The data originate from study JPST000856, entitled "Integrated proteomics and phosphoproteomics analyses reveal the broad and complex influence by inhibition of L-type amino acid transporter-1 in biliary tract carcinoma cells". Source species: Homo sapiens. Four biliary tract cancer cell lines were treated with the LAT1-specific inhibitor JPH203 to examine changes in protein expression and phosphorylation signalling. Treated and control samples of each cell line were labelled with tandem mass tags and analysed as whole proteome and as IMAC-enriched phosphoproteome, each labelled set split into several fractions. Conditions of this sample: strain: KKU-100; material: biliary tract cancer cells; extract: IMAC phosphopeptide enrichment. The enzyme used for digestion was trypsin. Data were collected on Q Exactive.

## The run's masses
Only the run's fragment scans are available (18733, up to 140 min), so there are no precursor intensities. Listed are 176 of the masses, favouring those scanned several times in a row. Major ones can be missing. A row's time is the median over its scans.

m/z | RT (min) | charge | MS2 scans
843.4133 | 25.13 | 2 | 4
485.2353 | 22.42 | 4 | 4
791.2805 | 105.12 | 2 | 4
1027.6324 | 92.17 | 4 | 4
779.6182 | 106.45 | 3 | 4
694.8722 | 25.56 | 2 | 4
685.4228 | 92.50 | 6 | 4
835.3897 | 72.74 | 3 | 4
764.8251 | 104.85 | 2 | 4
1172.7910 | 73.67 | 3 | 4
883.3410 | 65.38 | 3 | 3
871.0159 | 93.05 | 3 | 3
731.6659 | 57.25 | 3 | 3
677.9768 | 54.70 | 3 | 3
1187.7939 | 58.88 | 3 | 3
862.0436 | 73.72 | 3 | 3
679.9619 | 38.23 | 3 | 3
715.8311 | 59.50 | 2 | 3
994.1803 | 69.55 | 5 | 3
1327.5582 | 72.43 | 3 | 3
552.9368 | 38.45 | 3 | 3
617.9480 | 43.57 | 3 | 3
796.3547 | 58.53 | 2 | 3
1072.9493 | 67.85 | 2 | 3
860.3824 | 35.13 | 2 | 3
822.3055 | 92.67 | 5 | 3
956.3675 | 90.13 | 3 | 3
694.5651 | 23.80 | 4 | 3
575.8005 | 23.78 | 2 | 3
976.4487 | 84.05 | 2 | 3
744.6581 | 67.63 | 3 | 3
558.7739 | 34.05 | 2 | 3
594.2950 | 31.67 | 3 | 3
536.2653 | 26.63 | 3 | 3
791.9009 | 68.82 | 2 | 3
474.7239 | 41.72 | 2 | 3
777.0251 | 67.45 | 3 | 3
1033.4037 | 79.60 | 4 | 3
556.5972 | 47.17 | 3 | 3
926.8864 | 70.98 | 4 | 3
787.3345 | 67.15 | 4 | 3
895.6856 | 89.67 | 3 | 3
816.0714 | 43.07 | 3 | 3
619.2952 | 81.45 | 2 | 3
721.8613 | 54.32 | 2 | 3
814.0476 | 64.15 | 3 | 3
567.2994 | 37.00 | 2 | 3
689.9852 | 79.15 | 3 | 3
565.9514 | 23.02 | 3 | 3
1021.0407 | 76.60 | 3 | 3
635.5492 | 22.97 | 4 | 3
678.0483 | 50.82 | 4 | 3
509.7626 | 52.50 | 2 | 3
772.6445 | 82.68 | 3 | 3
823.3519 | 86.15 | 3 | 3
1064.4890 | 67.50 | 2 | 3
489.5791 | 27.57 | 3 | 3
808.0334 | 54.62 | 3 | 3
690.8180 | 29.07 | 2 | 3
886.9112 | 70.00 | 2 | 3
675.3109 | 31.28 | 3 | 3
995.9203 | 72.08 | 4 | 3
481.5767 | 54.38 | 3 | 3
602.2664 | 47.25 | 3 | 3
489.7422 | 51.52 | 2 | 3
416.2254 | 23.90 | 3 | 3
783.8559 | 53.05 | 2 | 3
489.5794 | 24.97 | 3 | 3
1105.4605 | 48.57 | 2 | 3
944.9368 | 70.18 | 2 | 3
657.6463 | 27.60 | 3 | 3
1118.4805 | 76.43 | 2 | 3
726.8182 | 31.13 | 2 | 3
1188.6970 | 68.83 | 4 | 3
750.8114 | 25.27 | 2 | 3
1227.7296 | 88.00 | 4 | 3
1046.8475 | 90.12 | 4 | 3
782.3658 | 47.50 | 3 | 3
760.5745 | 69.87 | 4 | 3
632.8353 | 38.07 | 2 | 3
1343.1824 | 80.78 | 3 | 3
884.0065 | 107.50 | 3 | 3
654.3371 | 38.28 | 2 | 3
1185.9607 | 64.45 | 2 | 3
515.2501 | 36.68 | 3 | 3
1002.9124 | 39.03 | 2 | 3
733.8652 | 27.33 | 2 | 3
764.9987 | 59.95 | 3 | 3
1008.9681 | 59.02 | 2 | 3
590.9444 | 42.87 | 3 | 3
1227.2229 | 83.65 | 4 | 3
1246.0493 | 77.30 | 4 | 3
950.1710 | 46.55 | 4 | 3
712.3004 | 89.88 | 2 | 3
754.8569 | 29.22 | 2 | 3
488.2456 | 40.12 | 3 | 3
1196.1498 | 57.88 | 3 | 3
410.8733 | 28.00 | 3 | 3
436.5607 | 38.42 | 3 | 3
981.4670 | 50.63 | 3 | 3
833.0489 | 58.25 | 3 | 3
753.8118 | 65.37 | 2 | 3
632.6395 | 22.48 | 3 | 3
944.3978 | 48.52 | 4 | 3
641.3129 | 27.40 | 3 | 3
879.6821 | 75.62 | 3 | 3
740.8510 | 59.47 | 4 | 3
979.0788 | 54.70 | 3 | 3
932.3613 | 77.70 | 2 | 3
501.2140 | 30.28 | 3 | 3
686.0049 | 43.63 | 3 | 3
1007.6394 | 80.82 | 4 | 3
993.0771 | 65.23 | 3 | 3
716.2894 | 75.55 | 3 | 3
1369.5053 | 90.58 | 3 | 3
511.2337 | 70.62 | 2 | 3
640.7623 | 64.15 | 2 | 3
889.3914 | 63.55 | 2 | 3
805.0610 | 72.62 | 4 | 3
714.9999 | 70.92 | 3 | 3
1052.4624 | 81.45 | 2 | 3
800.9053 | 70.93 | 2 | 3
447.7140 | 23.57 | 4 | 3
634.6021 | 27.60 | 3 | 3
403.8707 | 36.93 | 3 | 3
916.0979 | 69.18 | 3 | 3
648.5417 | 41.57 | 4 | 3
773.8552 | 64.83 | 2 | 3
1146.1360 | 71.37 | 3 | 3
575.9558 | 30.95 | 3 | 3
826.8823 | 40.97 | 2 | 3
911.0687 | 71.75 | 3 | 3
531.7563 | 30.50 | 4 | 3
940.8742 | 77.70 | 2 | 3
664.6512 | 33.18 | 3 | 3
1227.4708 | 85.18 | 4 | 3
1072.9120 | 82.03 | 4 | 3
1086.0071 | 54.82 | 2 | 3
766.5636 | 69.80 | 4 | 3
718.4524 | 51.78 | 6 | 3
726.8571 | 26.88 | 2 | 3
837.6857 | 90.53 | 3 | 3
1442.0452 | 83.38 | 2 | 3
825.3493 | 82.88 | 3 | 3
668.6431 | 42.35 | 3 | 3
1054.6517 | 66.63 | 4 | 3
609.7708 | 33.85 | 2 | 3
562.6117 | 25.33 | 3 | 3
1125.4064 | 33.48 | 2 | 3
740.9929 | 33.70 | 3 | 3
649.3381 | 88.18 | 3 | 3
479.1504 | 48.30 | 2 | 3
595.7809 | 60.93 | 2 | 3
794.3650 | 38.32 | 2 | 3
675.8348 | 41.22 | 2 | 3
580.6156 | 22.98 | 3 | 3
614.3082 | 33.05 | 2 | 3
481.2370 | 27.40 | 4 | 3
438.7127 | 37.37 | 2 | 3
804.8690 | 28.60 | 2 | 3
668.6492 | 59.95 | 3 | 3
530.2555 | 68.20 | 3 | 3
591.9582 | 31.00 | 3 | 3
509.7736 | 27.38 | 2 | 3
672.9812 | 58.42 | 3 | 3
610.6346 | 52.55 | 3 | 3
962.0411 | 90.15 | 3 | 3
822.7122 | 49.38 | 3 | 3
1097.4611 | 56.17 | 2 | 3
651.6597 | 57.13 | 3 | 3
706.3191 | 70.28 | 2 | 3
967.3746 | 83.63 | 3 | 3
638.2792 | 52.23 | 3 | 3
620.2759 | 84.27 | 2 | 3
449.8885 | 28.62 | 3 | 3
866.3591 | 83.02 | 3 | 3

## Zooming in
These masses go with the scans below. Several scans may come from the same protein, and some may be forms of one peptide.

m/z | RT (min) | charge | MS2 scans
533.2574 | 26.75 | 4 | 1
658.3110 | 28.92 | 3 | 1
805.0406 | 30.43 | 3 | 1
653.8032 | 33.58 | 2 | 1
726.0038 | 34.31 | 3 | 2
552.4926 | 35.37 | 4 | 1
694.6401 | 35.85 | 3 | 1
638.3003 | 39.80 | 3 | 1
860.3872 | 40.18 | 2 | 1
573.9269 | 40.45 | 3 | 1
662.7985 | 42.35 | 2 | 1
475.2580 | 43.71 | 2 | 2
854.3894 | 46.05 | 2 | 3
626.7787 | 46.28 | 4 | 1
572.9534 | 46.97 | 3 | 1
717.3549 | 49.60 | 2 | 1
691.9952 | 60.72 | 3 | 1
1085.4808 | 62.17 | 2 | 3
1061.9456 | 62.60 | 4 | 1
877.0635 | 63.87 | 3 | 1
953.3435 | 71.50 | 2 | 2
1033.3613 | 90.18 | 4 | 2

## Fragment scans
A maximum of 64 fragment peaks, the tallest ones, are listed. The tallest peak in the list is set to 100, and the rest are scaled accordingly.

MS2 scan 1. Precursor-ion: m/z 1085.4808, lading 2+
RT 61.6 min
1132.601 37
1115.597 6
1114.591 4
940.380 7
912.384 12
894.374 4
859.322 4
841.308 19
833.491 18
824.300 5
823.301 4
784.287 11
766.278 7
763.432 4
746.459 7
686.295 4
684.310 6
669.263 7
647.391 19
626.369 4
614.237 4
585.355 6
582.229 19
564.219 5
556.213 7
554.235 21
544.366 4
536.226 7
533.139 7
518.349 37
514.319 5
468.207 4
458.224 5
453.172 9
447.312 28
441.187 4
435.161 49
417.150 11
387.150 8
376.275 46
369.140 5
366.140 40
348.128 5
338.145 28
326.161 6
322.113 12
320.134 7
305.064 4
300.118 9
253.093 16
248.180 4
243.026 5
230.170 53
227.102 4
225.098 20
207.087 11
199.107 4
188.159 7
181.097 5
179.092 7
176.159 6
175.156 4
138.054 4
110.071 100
Rank 1: (+42.01)-ADHS(+79.97)FSDGVPSDSVEAAK(+229.16), tentative, 55% / (+42.01)-ADHSFS(+79.97)DGVPSDSVEAAK(+229.16), tentative, 40%
Too few site-determining ions to place the modification firmly.
Fragment ions, assuming the first:
mz,ion
110.071,immonium H
225.098,int(DH-CO)
230.170,tag ion
253.093,int(DH)
300.118,int(PSD)
305.064,int(HS(+79.97))
338.145,a3
348.128,b3-H2O
366.140,b3
376.275,y1
387.150,int(PSDS)
435.161,b4-H3PO4
447.312,y2
518.349,y3
533.139,b4
582.229,b5-H3PO4
647.391,y4
669.263,b6-H3PO4
746.459,y5
784.287,b7-H3PO4
833.491,y6
841.308,b8-H3PO4
940.380,b9-H3PO4
1114.591,y9-H2O
1115.597,y9-H2O isotope
1132.601,y9

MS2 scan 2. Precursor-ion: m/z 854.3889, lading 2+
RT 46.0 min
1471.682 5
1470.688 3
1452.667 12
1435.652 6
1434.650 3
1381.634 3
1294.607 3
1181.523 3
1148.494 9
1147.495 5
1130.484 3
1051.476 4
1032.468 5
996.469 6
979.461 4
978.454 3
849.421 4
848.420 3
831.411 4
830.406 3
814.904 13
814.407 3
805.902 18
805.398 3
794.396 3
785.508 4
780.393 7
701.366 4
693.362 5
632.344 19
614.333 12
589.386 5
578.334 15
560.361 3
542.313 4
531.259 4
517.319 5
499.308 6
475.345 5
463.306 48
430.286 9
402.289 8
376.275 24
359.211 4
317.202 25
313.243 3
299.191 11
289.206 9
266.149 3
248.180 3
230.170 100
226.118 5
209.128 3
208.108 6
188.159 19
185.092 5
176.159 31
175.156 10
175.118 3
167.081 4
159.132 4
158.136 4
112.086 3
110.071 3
Rank 1: (+229.16)-SLSDS(+79.97)ESDDSK(+229.16), fair, 80% / (+229.16)-SLSDSES(+79.97)DDSK(+229.16), speculative, 10% / (+229.16)-SLS(+79.97)DSESDDSK(+229.16), speculative, 5%
Too few site-determining ions to place the modification firmly.
Fragment ions, assuming the first:
mz,ion
230.170,tag ion
289.206,a1
317.202,b1
376.275,y1
402.289,a2
430.286,b2
463.306,y2
499.308,b3-H2O
517.319,b3
578.334,y3
614.333,b4-H2O
632.344,b4
693.362,y4
701.366,b5-H3PO4
780.393,y5
805.398,prec-H3PO4++
830.406,b6-H3PO4
978.454,y7-H3PO4
1032.468,b8-H3PO4
1147.495,b9-H3PO4

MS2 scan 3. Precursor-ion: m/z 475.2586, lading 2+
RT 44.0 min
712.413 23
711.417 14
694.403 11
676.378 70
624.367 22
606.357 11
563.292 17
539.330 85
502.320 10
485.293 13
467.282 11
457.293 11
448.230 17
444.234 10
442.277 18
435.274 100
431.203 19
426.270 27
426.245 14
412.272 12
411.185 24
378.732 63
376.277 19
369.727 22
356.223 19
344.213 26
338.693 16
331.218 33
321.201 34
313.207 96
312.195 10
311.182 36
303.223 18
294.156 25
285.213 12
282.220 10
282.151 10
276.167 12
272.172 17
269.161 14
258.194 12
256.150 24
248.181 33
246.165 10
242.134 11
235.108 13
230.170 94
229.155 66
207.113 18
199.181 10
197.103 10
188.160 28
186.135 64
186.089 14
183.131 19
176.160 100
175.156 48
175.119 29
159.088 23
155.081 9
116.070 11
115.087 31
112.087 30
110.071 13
Rank 1: (+229.16)-GGLGGGM(+15.99)R, good, 90%
Fragment ions:
mz,ion
112.087,immonium R-NH3
175.119,y1
230.170,tag ion
344.213,b2
457.293,b3

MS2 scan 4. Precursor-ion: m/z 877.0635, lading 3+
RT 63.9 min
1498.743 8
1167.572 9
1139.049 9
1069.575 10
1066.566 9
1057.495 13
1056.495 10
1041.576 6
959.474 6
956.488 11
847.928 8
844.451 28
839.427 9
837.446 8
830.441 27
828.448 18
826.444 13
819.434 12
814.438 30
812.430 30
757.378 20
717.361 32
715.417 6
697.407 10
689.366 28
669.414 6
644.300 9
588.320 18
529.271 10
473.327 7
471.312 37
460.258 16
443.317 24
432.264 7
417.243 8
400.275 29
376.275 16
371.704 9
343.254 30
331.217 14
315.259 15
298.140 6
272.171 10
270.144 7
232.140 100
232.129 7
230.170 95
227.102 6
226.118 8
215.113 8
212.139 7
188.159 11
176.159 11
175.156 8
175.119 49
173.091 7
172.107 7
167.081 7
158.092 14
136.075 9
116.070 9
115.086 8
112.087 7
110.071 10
Rank 1: (+229.16)-TEQELPRPQS(+79.97)PSDLDS(+79.97)LDGR, firm, 99%
Fragment ions:
mz,ion
112.087,immonium R-NH3
158.092,y1-NH3
175.119,y1
215.113,y2-NH3
230.170,tag ion
232.140,y2
331.217,b1
432.264,a2
460.258,b2
529.271,y5-H3PO4
588.320,b3
644.300,y6-H3PO4
689.366,b10-H3PO4++
717.361,b4
757.378,y7-H3PO4
812.430,b5-H2O
830.441,b5
1056.495,y10-H3PO4
1066.566,b7-NH3

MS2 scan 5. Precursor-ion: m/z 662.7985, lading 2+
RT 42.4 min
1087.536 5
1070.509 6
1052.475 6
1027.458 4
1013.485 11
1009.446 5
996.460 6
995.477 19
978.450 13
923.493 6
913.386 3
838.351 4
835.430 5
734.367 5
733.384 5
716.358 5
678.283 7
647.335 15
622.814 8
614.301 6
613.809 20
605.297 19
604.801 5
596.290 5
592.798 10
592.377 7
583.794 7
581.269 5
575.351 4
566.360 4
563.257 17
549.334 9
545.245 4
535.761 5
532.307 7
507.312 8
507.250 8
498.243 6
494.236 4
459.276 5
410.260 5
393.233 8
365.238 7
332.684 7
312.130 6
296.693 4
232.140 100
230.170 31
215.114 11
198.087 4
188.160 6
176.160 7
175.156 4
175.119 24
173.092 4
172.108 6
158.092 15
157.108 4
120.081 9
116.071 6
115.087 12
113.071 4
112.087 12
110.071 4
Rank 1: (+229.16)-YRDS(+79.97)FDGR, firm, 99%
Fragment ions:
mz,ion
112.087,immonium R-NH3
120.081,immonium F
157.108,y1-H2O
158.092,y1-NH3
175.119,y1
215.114,y2-NH3
230.170,tag ion
232.140,y2
365.238,a1
393.233,b1
494.236,y4
498.243,b6-H3PO4++
532.307,b2-NH3
549.334,b2
563.257,y5-H3PO4
613.809,prec-H3PO4++
647.335,b3-NH3
678.283,y6-H3PO4
733.384,b4-H3PO4
995.477,b6-H3PO4

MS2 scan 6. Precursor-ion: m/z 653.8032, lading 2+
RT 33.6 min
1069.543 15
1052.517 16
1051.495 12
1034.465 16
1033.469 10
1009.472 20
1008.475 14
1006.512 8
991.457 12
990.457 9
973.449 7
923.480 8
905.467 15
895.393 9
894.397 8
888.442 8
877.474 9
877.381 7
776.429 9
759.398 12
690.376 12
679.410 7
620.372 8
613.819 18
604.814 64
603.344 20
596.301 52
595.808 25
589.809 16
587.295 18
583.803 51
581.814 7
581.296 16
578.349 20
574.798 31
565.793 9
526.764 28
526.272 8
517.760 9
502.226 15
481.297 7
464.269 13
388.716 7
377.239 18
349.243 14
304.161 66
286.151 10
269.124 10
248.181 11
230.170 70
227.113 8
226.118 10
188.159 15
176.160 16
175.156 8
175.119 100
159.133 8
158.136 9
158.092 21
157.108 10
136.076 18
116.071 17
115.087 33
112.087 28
Rank 1: (+229.16)-FSRSS(+79.97)EER, fair, 80% / (+229.16)-FSRS(+79.97)SEER, speculative, 15%
Too few site-determining ions to place the modification firmly.
Fragment ions, assuming the first:
mz,ion
112.087,immonium R-NH3
157.108,y1-H2O
158.092,y1-NH3
175.119,y1
230.170,tag ion
286.151,y2-H2O
304.161,y2
349.243,a1
377.239,b1
388.716,b5-H3PO4++
464.269,b2
502.226,b6++
517.760,b7-H3PO4++
603.344,b3-NH3
604.814,prec-H3PO4++
620.372,b3
690.376,b4-NH3
776.429,b5-H3PO4
905.467,b6-H3PO4

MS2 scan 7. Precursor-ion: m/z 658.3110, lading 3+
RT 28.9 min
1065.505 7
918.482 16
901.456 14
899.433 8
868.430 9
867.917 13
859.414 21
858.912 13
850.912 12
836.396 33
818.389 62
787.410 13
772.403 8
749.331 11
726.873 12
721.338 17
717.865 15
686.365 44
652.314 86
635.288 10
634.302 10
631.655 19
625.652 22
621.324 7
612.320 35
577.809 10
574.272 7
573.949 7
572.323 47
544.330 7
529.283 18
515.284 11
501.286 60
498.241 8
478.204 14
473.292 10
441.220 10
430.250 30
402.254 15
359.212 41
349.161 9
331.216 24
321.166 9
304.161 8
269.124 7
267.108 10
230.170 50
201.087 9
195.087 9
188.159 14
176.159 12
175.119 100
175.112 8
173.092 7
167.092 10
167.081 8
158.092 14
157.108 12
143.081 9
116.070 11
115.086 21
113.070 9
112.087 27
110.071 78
Rank 1: (+229.16)-EAAANTNRPS(+79.97)PGGHER, firm, 99%
Fragment ions:
mz,ion
110.071,immonium H
112.087,immonium R-NH3
115.086,int(AA-CO)
143.081,int(AA)
157.108,y1-H2O
158.092,y1-NH3
167.092,int(GH-CO)
175.119,y1
195.087,int(GH)
230.170,tag ion
267.108,int(HE)
304.161,y2
331.216,a1
349.161,int(PGGH)
359.212,b1
402.254,a2
430.250,b2
441.220,y3
473.292,a3
478.204,int(PGGHE)
498.241,y4
501.286,b3
529.283,b8++
544.330,a4
572.323,b4
577.809,b9++
612.320,b10-H3PO4++
625.652,prec-H3PO4+++
634.302,y6-H2O
635.288,y6-NH3
652.314,y6
686.365,b5
717.865,b13-H3PO4++
721.338,y7-H3PO4
787.410,b6
818.389,y8-H3PO4
850.912,b15-H3PO4++
901.456,b7

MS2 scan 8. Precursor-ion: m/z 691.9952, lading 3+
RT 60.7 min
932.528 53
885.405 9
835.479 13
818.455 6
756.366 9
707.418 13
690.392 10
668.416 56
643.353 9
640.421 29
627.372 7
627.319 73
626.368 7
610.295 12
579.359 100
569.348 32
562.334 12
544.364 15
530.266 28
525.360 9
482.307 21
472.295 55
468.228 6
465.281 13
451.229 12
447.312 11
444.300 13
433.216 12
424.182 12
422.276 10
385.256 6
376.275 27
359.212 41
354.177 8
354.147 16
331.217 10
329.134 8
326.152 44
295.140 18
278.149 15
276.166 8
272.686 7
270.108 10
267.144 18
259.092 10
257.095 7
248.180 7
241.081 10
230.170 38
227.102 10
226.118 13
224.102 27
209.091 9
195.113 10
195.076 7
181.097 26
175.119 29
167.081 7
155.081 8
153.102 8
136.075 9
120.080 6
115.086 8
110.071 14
Rank 1: (+229.16)-ELPVPGS(+79.97)AEEEPPSGGGR, firm, 99%
Fragment ions:
mz,ion
175.119,y1
230.170,tag ion
331.217,a1
359.212,b1
433.216,y5
444.300,a2
472.295,b2
530.266,y6
569.348,b3
610.295,y7-NH3
627.319,y7
640.421,a4
668.416,b4
756.366,y8
885.405,y9

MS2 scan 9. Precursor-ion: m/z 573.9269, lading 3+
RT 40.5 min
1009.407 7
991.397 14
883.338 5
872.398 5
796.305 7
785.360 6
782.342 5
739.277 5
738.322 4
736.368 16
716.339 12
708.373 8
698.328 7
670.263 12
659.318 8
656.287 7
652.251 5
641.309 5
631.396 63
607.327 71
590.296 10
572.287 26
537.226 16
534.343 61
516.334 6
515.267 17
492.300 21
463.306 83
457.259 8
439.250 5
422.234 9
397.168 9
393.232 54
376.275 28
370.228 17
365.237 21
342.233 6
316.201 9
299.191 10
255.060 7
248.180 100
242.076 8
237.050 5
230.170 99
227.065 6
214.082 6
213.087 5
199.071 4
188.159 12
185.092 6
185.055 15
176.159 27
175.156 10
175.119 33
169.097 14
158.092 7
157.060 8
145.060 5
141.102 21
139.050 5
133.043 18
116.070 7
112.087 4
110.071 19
Rank 1: (+229.16)-S(+79.97)ASDSGC(+57.02)DPASK(+229.16), firm, 99%
Fragment ions:
mz,ion
133.043,immonium C(cam)
230.170,tag ion
316.201,y4++
370.228,b2-H3PO4
376.275,y1
397.168,b1
457.259,b3-H3PO4
463.306,y2
516.334,y3-H2O
534.343,y3
537.226,b3-H2O
572.287,b4-H3PO4
631.396,y4
652.251,b4-H2O
659.318,b5-H3PO4
670.263,b4
716.339,b6-H3PO4
739.277,b5-H2O
796.305,b6-H2O
991.397,b8-H3PO4

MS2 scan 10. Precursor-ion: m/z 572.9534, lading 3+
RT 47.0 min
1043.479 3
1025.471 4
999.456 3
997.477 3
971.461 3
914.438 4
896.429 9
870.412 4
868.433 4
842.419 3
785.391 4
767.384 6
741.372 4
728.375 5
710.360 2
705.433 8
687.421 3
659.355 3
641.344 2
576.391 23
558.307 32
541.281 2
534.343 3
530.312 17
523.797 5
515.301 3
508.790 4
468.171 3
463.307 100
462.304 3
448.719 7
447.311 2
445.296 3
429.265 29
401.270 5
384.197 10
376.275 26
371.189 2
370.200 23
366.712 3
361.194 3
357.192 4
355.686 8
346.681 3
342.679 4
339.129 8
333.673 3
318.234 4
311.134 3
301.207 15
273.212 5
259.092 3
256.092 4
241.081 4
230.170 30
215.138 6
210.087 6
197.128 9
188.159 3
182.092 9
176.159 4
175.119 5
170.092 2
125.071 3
Rank 1: (+229.16)-AQETS(+79.97)GEEISK(+229.16), good, 95%
Fragment ions:
mz,ion
230.170,tag ion
241.081,int(EE-H2O)
259.092,int(EE)
273.212,a1
301.207,b1
376.275,y1
401.270,a2
429.265,b2
445.296,y2-H2O
463.307,y2
530.312,a3
541.281,b3-NH3
558.307,b3
576.391,y3
641.344,b4-H2O
659.355,b4
687.421,y4-H2O
705.433,y4
728.375,b5-H3PO4
785.391,b6-H3PO4
914.438,b7-H3PO4
1043.479,b8-H3PO4

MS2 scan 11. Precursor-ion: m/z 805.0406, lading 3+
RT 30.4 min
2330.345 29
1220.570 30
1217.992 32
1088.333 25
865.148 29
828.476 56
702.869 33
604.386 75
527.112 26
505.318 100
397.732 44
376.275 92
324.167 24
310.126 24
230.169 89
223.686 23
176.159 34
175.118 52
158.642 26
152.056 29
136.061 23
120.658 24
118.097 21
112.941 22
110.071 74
Rank 1: (+229.16)-RRHDS(+79.97)VENS(+79.97)DSHVEK(+229.16), fair, 70% / (+229.16)-RRHDSVENS(+79.97)DS(+79.97)HVEK(+229.16), speculative, 10% / (+229.16)-RRHDS(+79.97)VENSDS(+79.97)HVEK(+229.16), speculative, 10%
Too few site-determining ions to place the modification firmly.
Fragment ions, assuming the first:
mz,ion
110.071,immonium H
230.169,tag ion
324.167,int(SHV)
376.275,y1
397.732,b4++
505.318,y2
604.386,y3
828.476,y5

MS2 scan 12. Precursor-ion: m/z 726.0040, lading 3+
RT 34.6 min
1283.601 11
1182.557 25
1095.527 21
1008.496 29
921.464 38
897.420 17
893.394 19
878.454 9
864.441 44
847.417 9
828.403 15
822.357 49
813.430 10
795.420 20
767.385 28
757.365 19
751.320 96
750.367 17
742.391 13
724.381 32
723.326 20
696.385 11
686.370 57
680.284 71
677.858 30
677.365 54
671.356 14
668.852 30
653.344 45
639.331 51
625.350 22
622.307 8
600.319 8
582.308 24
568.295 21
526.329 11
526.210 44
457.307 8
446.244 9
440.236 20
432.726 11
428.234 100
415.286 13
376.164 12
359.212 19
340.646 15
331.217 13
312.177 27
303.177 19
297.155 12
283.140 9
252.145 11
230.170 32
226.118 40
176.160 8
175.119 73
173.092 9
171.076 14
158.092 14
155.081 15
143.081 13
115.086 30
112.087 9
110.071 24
Rank 1: (+229.16)-ES(+79.97)PGAAATSSSGPQAQQHR, firm, 99%
Fragment ions:
mz,ion
110.071,immonium H
112.087,immonium R-NH3
115.086,int(AA-CO)
143.081,int(AA)
155.081,int(PG)
158.092,y1-NH3
173.092,int(AT)
175.119,y1
226.118,int(PQ)
230.170,tag ion
283.140,int(GPQ)
297.155,int(PQA)
312.177,y2
331.217,a1
359.212,b1
428.234,b2-H3PO4
432.726,y7++
440.236,y3
526.210,b2
568.295,y4
582.308,b4-H3PO4
622.307,y5-NH3
639.331,y5
653.344,b5-H3PO4
680.284,b4
723.326,a5
724.381,b6-H3PO4
750.367,y6-NH3
751.320,b5
767.385,y6
795.420,b7-H3PO4
822.357,b6
847.417,y7-NH3
864.441,y7
893.394,b7
921.464,y8
1008.496,y9
1095.527,y10
1182.557,y11
1283.601,y12

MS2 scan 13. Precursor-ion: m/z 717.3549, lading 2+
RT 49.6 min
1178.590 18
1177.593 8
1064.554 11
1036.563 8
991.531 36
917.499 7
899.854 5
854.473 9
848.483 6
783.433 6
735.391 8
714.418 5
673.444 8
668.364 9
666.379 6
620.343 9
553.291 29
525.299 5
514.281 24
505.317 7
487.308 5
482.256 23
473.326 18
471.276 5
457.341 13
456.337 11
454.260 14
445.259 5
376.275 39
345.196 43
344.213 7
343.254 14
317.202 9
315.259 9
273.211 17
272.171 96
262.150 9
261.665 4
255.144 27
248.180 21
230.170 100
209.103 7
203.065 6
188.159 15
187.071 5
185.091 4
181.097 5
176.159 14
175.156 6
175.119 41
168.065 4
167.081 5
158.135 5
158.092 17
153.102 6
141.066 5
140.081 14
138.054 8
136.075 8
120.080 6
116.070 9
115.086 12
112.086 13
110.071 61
Rank 1: (+229.16)-DHAIS(+79.97)LSEPR, fair, 80% / (+229.16)-DHAISLS(+79.97)EPR, speculative, 20%
Too few site-determining ions to place the modification firmly.
Fragment ions, assuming the first:
mz,ion
110.071,immonium H
112.086,immonium R-NH3
158.092,y1-NH3
175.119,y1
209.103,int(HA)
230.170,tag ion
255.144,y2-NH3
272.171,y2
317.202,a1
345.196,b1
454.260,a2
482.256,b2
525.299,a3
553.291,b3
666.379,b4
668.364,prec-H3PO4++
735.391,b5-H3PO4
783.433,y7-H3PO4
848.483,b6-H3PO4
854.473,y8-H3PO4
991.531,y9-H3PO4
1064.554,b8-H3PO4

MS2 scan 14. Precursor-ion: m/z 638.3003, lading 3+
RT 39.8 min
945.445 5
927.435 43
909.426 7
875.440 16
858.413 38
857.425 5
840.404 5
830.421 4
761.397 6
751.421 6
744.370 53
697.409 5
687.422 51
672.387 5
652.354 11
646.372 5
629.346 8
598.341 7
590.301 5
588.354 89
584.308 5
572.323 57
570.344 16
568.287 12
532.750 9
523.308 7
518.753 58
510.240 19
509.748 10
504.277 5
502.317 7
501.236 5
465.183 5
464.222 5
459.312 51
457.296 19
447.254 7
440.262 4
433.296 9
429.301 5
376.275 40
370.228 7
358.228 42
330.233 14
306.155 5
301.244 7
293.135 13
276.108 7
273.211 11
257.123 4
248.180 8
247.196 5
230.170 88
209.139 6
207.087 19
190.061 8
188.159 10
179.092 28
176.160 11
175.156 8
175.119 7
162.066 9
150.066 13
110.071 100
Rank 1: (+229.16)-QVDGDNS(+79.97)HVEM(+15.99)K(+229.16), firm, 99%
Fragment ions:
mz,ion
110.071,immonium H
230.170,tag ion
330.233,a1
358.228,b1
376.275,y1
429.301,a2
457.296,b2
459.312,y2-CH4SO
523.308,y2
532.750,b8-H3PO4++
572.323,b3
588.354,y3-CH4SO
629.346,b4
652.354,y3
687.422,y4-CH4SO
744.370,b5
751.421,y4
830.421,a6
840.404,b6-H2O
858.413,b6
927.435,b7-H3PO4

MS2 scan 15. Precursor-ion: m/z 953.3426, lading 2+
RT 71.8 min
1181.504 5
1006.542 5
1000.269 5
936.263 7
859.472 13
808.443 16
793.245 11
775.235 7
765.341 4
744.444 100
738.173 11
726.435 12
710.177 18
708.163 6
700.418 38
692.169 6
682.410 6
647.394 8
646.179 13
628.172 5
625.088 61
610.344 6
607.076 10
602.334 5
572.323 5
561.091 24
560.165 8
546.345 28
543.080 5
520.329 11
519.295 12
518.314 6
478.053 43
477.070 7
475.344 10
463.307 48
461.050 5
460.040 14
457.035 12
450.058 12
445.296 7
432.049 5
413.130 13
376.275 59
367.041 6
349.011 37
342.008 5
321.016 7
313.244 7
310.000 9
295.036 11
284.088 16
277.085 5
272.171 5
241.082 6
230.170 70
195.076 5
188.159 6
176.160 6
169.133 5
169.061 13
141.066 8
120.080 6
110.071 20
Rank 1: not identified

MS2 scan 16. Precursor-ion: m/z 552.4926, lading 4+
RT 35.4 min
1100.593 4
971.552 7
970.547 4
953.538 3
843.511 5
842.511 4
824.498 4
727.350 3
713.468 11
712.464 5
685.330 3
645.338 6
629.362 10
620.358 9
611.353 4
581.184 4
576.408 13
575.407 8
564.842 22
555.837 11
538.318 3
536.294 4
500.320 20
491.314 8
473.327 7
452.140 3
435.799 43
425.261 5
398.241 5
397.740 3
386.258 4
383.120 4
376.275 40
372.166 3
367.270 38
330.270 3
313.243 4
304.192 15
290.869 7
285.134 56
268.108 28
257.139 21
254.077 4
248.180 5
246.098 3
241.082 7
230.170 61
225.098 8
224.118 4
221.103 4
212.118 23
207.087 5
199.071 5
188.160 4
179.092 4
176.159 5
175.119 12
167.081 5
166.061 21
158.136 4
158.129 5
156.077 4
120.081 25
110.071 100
Rank 1: no reliable match

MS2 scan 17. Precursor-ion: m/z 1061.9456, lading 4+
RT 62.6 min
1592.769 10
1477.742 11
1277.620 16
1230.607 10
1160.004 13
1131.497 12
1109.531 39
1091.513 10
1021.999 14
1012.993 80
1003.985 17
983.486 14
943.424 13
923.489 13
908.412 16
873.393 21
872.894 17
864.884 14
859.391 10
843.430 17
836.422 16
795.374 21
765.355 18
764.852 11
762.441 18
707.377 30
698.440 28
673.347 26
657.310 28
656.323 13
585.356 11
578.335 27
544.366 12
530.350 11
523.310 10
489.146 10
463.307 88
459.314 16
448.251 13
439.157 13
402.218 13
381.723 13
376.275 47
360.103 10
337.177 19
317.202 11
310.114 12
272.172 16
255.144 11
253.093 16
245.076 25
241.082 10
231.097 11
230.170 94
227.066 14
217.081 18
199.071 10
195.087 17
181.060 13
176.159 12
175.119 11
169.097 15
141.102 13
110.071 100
Rank 1: (+229.16)-GDRDLHC(+57.02)TESQSEASTEEGHDS(+79.97)LSVGS(+79.97)FEEDSK(+229.16) at M+1, tentative, 50% / (+229.16)-GDRDLHC(+57.02)TESQSEASTEEGHDSLS(+79.97)VGS(+79.97)FEEDSK(+229.16) at M+1, tentative, 40%
Too few site-determining ions to place the modification firmly.
Fragment ions, assuming the first:
mz,ion
110.071,immonium H
195.087,int(GH)
199.071,int(ES-H2O)
217.081,int(ES)
227.066,int(ED-H2O)
230.170,tag ion
231.097,int(TE)
245.076,int(ED)
253.093,int(HD)
310.114,int(GHD)
337.177,b4++
376.275,y1
402.218,b2
439.157,int(EGHD)
463.307,y2
578.335,y3
656.323,b4-NH3
657.310,b9++
673.347,b4
707.377,y4
764.852,b11++
765.355,b11++ isotope
836.422,y5
872.894,b13++
873.393,b13++ isotope
908.412,b14++
923.489,b6
983.486,y6
1109.531,y8-H3PO4
1131.497,b18++
1160.004,b19++

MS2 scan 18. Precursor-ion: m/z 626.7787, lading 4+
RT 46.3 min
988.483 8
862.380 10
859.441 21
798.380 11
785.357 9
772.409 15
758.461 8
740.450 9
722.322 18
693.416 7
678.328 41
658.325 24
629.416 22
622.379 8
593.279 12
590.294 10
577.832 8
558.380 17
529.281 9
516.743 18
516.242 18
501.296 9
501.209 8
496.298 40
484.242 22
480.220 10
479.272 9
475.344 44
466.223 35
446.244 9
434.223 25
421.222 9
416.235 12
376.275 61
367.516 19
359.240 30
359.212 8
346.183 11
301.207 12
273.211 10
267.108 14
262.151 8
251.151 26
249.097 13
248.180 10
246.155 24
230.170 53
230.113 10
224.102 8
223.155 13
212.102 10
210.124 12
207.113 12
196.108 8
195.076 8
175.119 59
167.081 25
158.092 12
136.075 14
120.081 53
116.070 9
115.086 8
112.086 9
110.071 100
Rank 1: (+229.16)-RDQM(+15.99)EGS(+79.97)PNSSESFEHIAR at M+2, good, 85% / (+229.16)-RDQM(+15.99)EGS(+79.97)PN(+0.98)SSESFEHIAR at M+1, speculative, 10%
The extra dalton could be deamidation or an isotope peak.
Fragment ions, assuming the first:
mz,ion
110.071,immonium H
112.086,immonium R-NH3
120.081,immonium F
158.092,y1-NH3
175.119,y1
230.170,tag ion
246.155,y2
251.151,b2++
359.240,y3
421.222,y7-H2O++
479.272,y4-NH3
496.298,y4
501.209,y17++++
501.296,b2
516.242,b7-H3PO4++
516.743,b7-H3PO4++ isotope
772.409,y6
859.441,y7
988.483,y8

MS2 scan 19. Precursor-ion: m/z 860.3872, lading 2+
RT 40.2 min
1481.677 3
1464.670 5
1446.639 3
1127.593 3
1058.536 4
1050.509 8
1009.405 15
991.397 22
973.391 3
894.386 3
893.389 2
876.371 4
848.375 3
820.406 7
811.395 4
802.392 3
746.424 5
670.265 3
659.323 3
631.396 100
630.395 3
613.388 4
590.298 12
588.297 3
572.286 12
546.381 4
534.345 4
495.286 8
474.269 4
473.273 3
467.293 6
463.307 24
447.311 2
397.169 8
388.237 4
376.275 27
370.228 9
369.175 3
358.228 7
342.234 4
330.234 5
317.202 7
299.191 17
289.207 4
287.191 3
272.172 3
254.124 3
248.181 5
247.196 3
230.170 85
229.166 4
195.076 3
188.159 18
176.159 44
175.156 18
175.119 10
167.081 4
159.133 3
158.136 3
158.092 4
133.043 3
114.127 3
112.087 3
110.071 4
The same neutral mass as scan 9, in a different charge state and at about the same time. A modification may sit on another residue here, which would move the fragments between the two sites. Recurring here: scan 9's b4, y1, y2, y3 and y4.
Rank 1: (+229.16)-SAS(+79.97)DSGC(+57.02)DPASK(+229.16), tentative, 55% / (+229.16)-S(+79.97)ASDSGC(+57.02)DPASK(+229.16), speculative, 35%
Too few site-determining ions to place the modification firmly.
Fragment ions, assuming the first:
mz,ion
133.043,immonium C(cam)
230.170,tag ion
289.207,a1
317.202,b1
370.228,b2-H2O
376.275,y1
388.237,b2
463.307,y2
534.345,y3
572.286,b4-H3PO4
613.388,y4-H2O
631.396,y4
659.323,b5-H3PO4
670.265,b4
746.424,y5
811.395,prec-H3PO4++
876.371,b7-H3PO4
991.397,b8-H3PO4
1050.509,y8

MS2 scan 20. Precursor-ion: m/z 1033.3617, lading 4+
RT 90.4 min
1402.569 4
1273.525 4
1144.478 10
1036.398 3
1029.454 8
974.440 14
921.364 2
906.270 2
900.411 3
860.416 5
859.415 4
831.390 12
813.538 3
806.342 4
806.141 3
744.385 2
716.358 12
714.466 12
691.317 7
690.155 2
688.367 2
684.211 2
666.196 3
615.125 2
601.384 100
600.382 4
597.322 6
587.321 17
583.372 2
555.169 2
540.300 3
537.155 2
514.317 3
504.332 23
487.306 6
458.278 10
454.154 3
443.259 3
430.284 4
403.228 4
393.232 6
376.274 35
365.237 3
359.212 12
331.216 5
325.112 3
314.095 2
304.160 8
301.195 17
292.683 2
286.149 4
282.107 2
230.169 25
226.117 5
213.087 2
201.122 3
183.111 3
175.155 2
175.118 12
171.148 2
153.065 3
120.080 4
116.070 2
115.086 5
Rank 1: no confident match

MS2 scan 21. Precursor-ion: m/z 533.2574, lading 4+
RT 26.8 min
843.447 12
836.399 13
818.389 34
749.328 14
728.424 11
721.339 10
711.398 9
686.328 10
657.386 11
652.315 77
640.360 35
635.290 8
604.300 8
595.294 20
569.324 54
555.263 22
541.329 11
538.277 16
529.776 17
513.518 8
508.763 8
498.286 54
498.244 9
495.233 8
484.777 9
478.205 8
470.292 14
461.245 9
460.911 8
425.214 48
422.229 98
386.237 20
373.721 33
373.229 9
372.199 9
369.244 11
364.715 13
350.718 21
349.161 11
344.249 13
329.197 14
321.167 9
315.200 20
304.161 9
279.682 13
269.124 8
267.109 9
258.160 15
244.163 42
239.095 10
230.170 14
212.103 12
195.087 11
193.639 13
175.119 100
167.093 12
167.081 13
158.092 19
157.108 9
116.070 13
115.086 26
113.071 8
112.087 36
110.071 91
Compared with scan 7, the neutral mass is about 157.09 Da heavier. Recurring here: that scan's y1, y2, y4 and y6. Moved by the same mass: scan 7's b5 to 843.447 (b6 here).
Rank 1: (+229.16)-REAAAN(+0.98)T(+79.97)NRPSPGGHER, fair, 80% / (+229.16)-REAAANTNRPS(+79.97)PGGHER at M+1, speculative, 10%
Fragment ions, assuming the first:
mz,ion
110.071,immonium H
112.087,immonium R-NH3
157.108,y1-H2O
158.092,y1-NH3
167.093,int(GH-CO)
175.119,y1
193.639,b1++
195.087,int(GH)
212.103,int(PGG)
230.170,tag ion
258.160,b2++
267.109,int(HE)
304.161,y2
329.197,b4++
349.161,int(PGGH)
364.715,b5++
422.229,b6++
478.205,int(PGGHE)
498.244,y4
498.286,b2-NH3
508.763,prec-H3PO4++++
555.263,y5
569.324,b3-NH3
595.294,y11-H3PO4++
635.290,y6-NH3
640.360,b4-NH3
652.315,y6
657.386,b4
711.398,b5-NH3
721.339,y7-H2O
728.424,b5
818.389,y8-H2O
836.399,y8
843.447,b6

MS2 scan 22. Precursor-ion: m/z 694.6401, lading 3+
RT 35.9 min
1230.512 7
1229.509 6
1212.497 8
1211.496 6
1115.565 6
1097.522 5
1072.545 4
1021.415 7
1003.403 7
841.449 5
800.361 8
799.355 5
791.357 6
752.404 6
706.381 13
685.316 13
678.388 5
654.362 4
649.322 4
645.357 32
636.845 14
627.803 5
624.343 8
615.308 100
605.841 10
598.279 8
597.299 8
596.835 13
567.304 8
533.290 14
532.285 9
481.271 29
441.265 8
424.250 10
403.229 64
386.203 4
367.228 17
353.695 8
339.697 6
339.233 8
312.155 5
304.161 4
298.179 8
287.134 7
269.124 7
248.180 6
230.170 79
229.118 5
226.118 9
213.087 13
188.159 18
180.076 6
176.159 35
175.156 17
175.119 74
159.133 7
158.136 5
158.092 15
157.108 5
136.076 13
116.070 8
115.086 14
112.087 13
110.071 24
Rank 1: (+229.16)-HGGPQYC(+57.02)RS(+79.97)DPDVER, firm, 99%
Fragment ions:
mz,ion
110.071,immonium H
112.087,immonium R-NH3
136.076,immonium Y
157.108,y1-H2O
158.092,y1-NH3
175.119,y1
213.087,int(DP)
226.118,int(PQ)
229.118,int(VE)
230.170,tag ion
287.134,y2-NH3
304.161,y2
312.155,int(PDV)
339.233,a1
353.695,b5++
367.228,b1
386.203,y3-NH3
403.229,y3
424.250,b2
481.271,b3
597.299,y5-H2O
598.279,y5-NH3
615.308,y5
627.803,b9-H3PO4++
678.388,a5
685.316,b10-H3PO4++
706.381,b5
791.357,b12-H3PO4++
799.355,y7-H3PO4

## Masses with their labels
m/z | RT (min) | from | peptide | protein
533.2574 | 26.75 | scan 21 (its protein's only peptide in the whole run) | (+229.16)-REAAAN(+0.98)T(+79.97)NRPSPGGHER (modification uncertain) | NUPR1 (rests on one peptide)
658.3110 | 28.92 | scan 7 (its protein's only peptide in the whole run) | (+229.16)-EAAANTNRPS(+79.97)PGGHER | NUPR1 (rests on one peptide)
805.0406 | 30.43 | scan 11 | (+229.16)-RRHDS(+79.97)VENS(+79.97)DSHVEK(+229.16) (site uncertain) | USP42
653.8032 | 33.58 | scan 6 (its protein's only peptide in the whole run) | (+229.16)-FSRSS(+79.97)EER (site uncertain) | TATDN2 (rests on one peptide)
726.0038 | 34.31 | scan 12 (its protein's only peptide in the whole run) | (+229.16)-ES(+79.97)PGAAATSSSGPQAQQHR | MEPCE (rests on one peptide)
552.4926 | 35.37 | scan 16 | unlabelled | -
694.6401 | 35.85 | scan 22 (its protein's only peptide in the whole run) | (+229.16)-HGGPQYC(+57.02)RS(+79.97)DPDVER | PTGES (rests on one peptide)
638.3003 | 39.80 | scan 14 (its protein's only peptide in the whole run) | (+229.16)-QVDGDNS(+79.97)HVEM(+15.99)K(+229.16) | TFRC (rests on one peptide)
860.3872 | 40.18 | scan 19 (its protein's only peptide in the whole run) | (+229.16)-SAS(+79.97)DSGC(+57.02)DPASK(+229.16) (site uncertain) | KDM3B (rests on one peptide)
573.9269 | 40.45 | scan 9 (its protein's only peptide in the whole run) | (+229.16)-S(+79.97)ASDSGC(+57.02)DPASK(+229.16) | KDM3B (rests on one peptide)
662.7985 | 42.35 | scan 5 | (+229.16)-YRDS(+79.97)FDGR | NCOA5
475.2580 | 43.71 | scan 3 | (+229.16)-GGLGGGM(+15.99)R | G3BP1
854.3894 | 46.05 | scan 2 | (+229.16)-SLSDS(+79.97)ESDDSK(+229.16) (site uncertain) | CBX3
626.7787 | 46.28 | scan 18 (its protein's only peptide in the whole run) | (+229.16)-RDQM(+15.99)EGS(+79.97)PNSSESFEHIAR at M+2 | PRRC2C (rests on one peptide)
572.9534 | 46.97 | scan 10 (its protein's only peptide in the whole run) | (+229.16)-AQETS(+79.97)GEEISK(+229.16) | IGFBP1 (rests on one peptide)
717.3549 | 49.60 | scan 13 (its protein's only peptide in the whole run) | (+229.16)-DHAIS(+79.97)LSEPR (site uncertain) | PRRC2C (rests on one peptide)
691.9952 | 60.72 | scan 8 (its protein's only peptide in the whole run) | (+229.16)-ELPVPGS(+79.97)AEEEPPSGGGR | GCFC2 (rests on one peptide)
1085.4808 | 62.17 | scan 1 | (+42.01)-ADHS(+79.97)FSDGVPSDSVEAAK(+229.16) (site uncertain) | NAP1L4
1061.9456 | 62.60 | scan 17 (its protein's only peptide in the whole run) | (+229.16)-GDRDLHC(+57.02)TESQSEASTEEGHDS(+79.97)LSVGS(+79.97)FEEDSK(+229.16) at M+1 (site uncertain) | HECTD1 (rests on one peptide)
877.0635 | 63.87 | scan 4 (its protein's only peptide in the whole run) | (+229.16)-TEQELPRPQS(+79.97)PSDLDS(+79.97)LDGR | ATN1 (rests on one peptide)
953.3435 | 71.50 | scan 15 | unlabelled | -
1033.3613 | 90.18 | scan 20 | unlabelled | -

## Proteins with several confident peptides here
- Scans 7 and 21: 2 peptides of Nuclear protein 1 (NUPR1, O60356). These scans cover residues 48-64 of its 82 residues.
- Scans 13 and 18: 2 peptides of Protein PRRC2C (PRRC2C, Q9Y520). These scans cover residues 773-791 and 795-804 of its 2896 residues.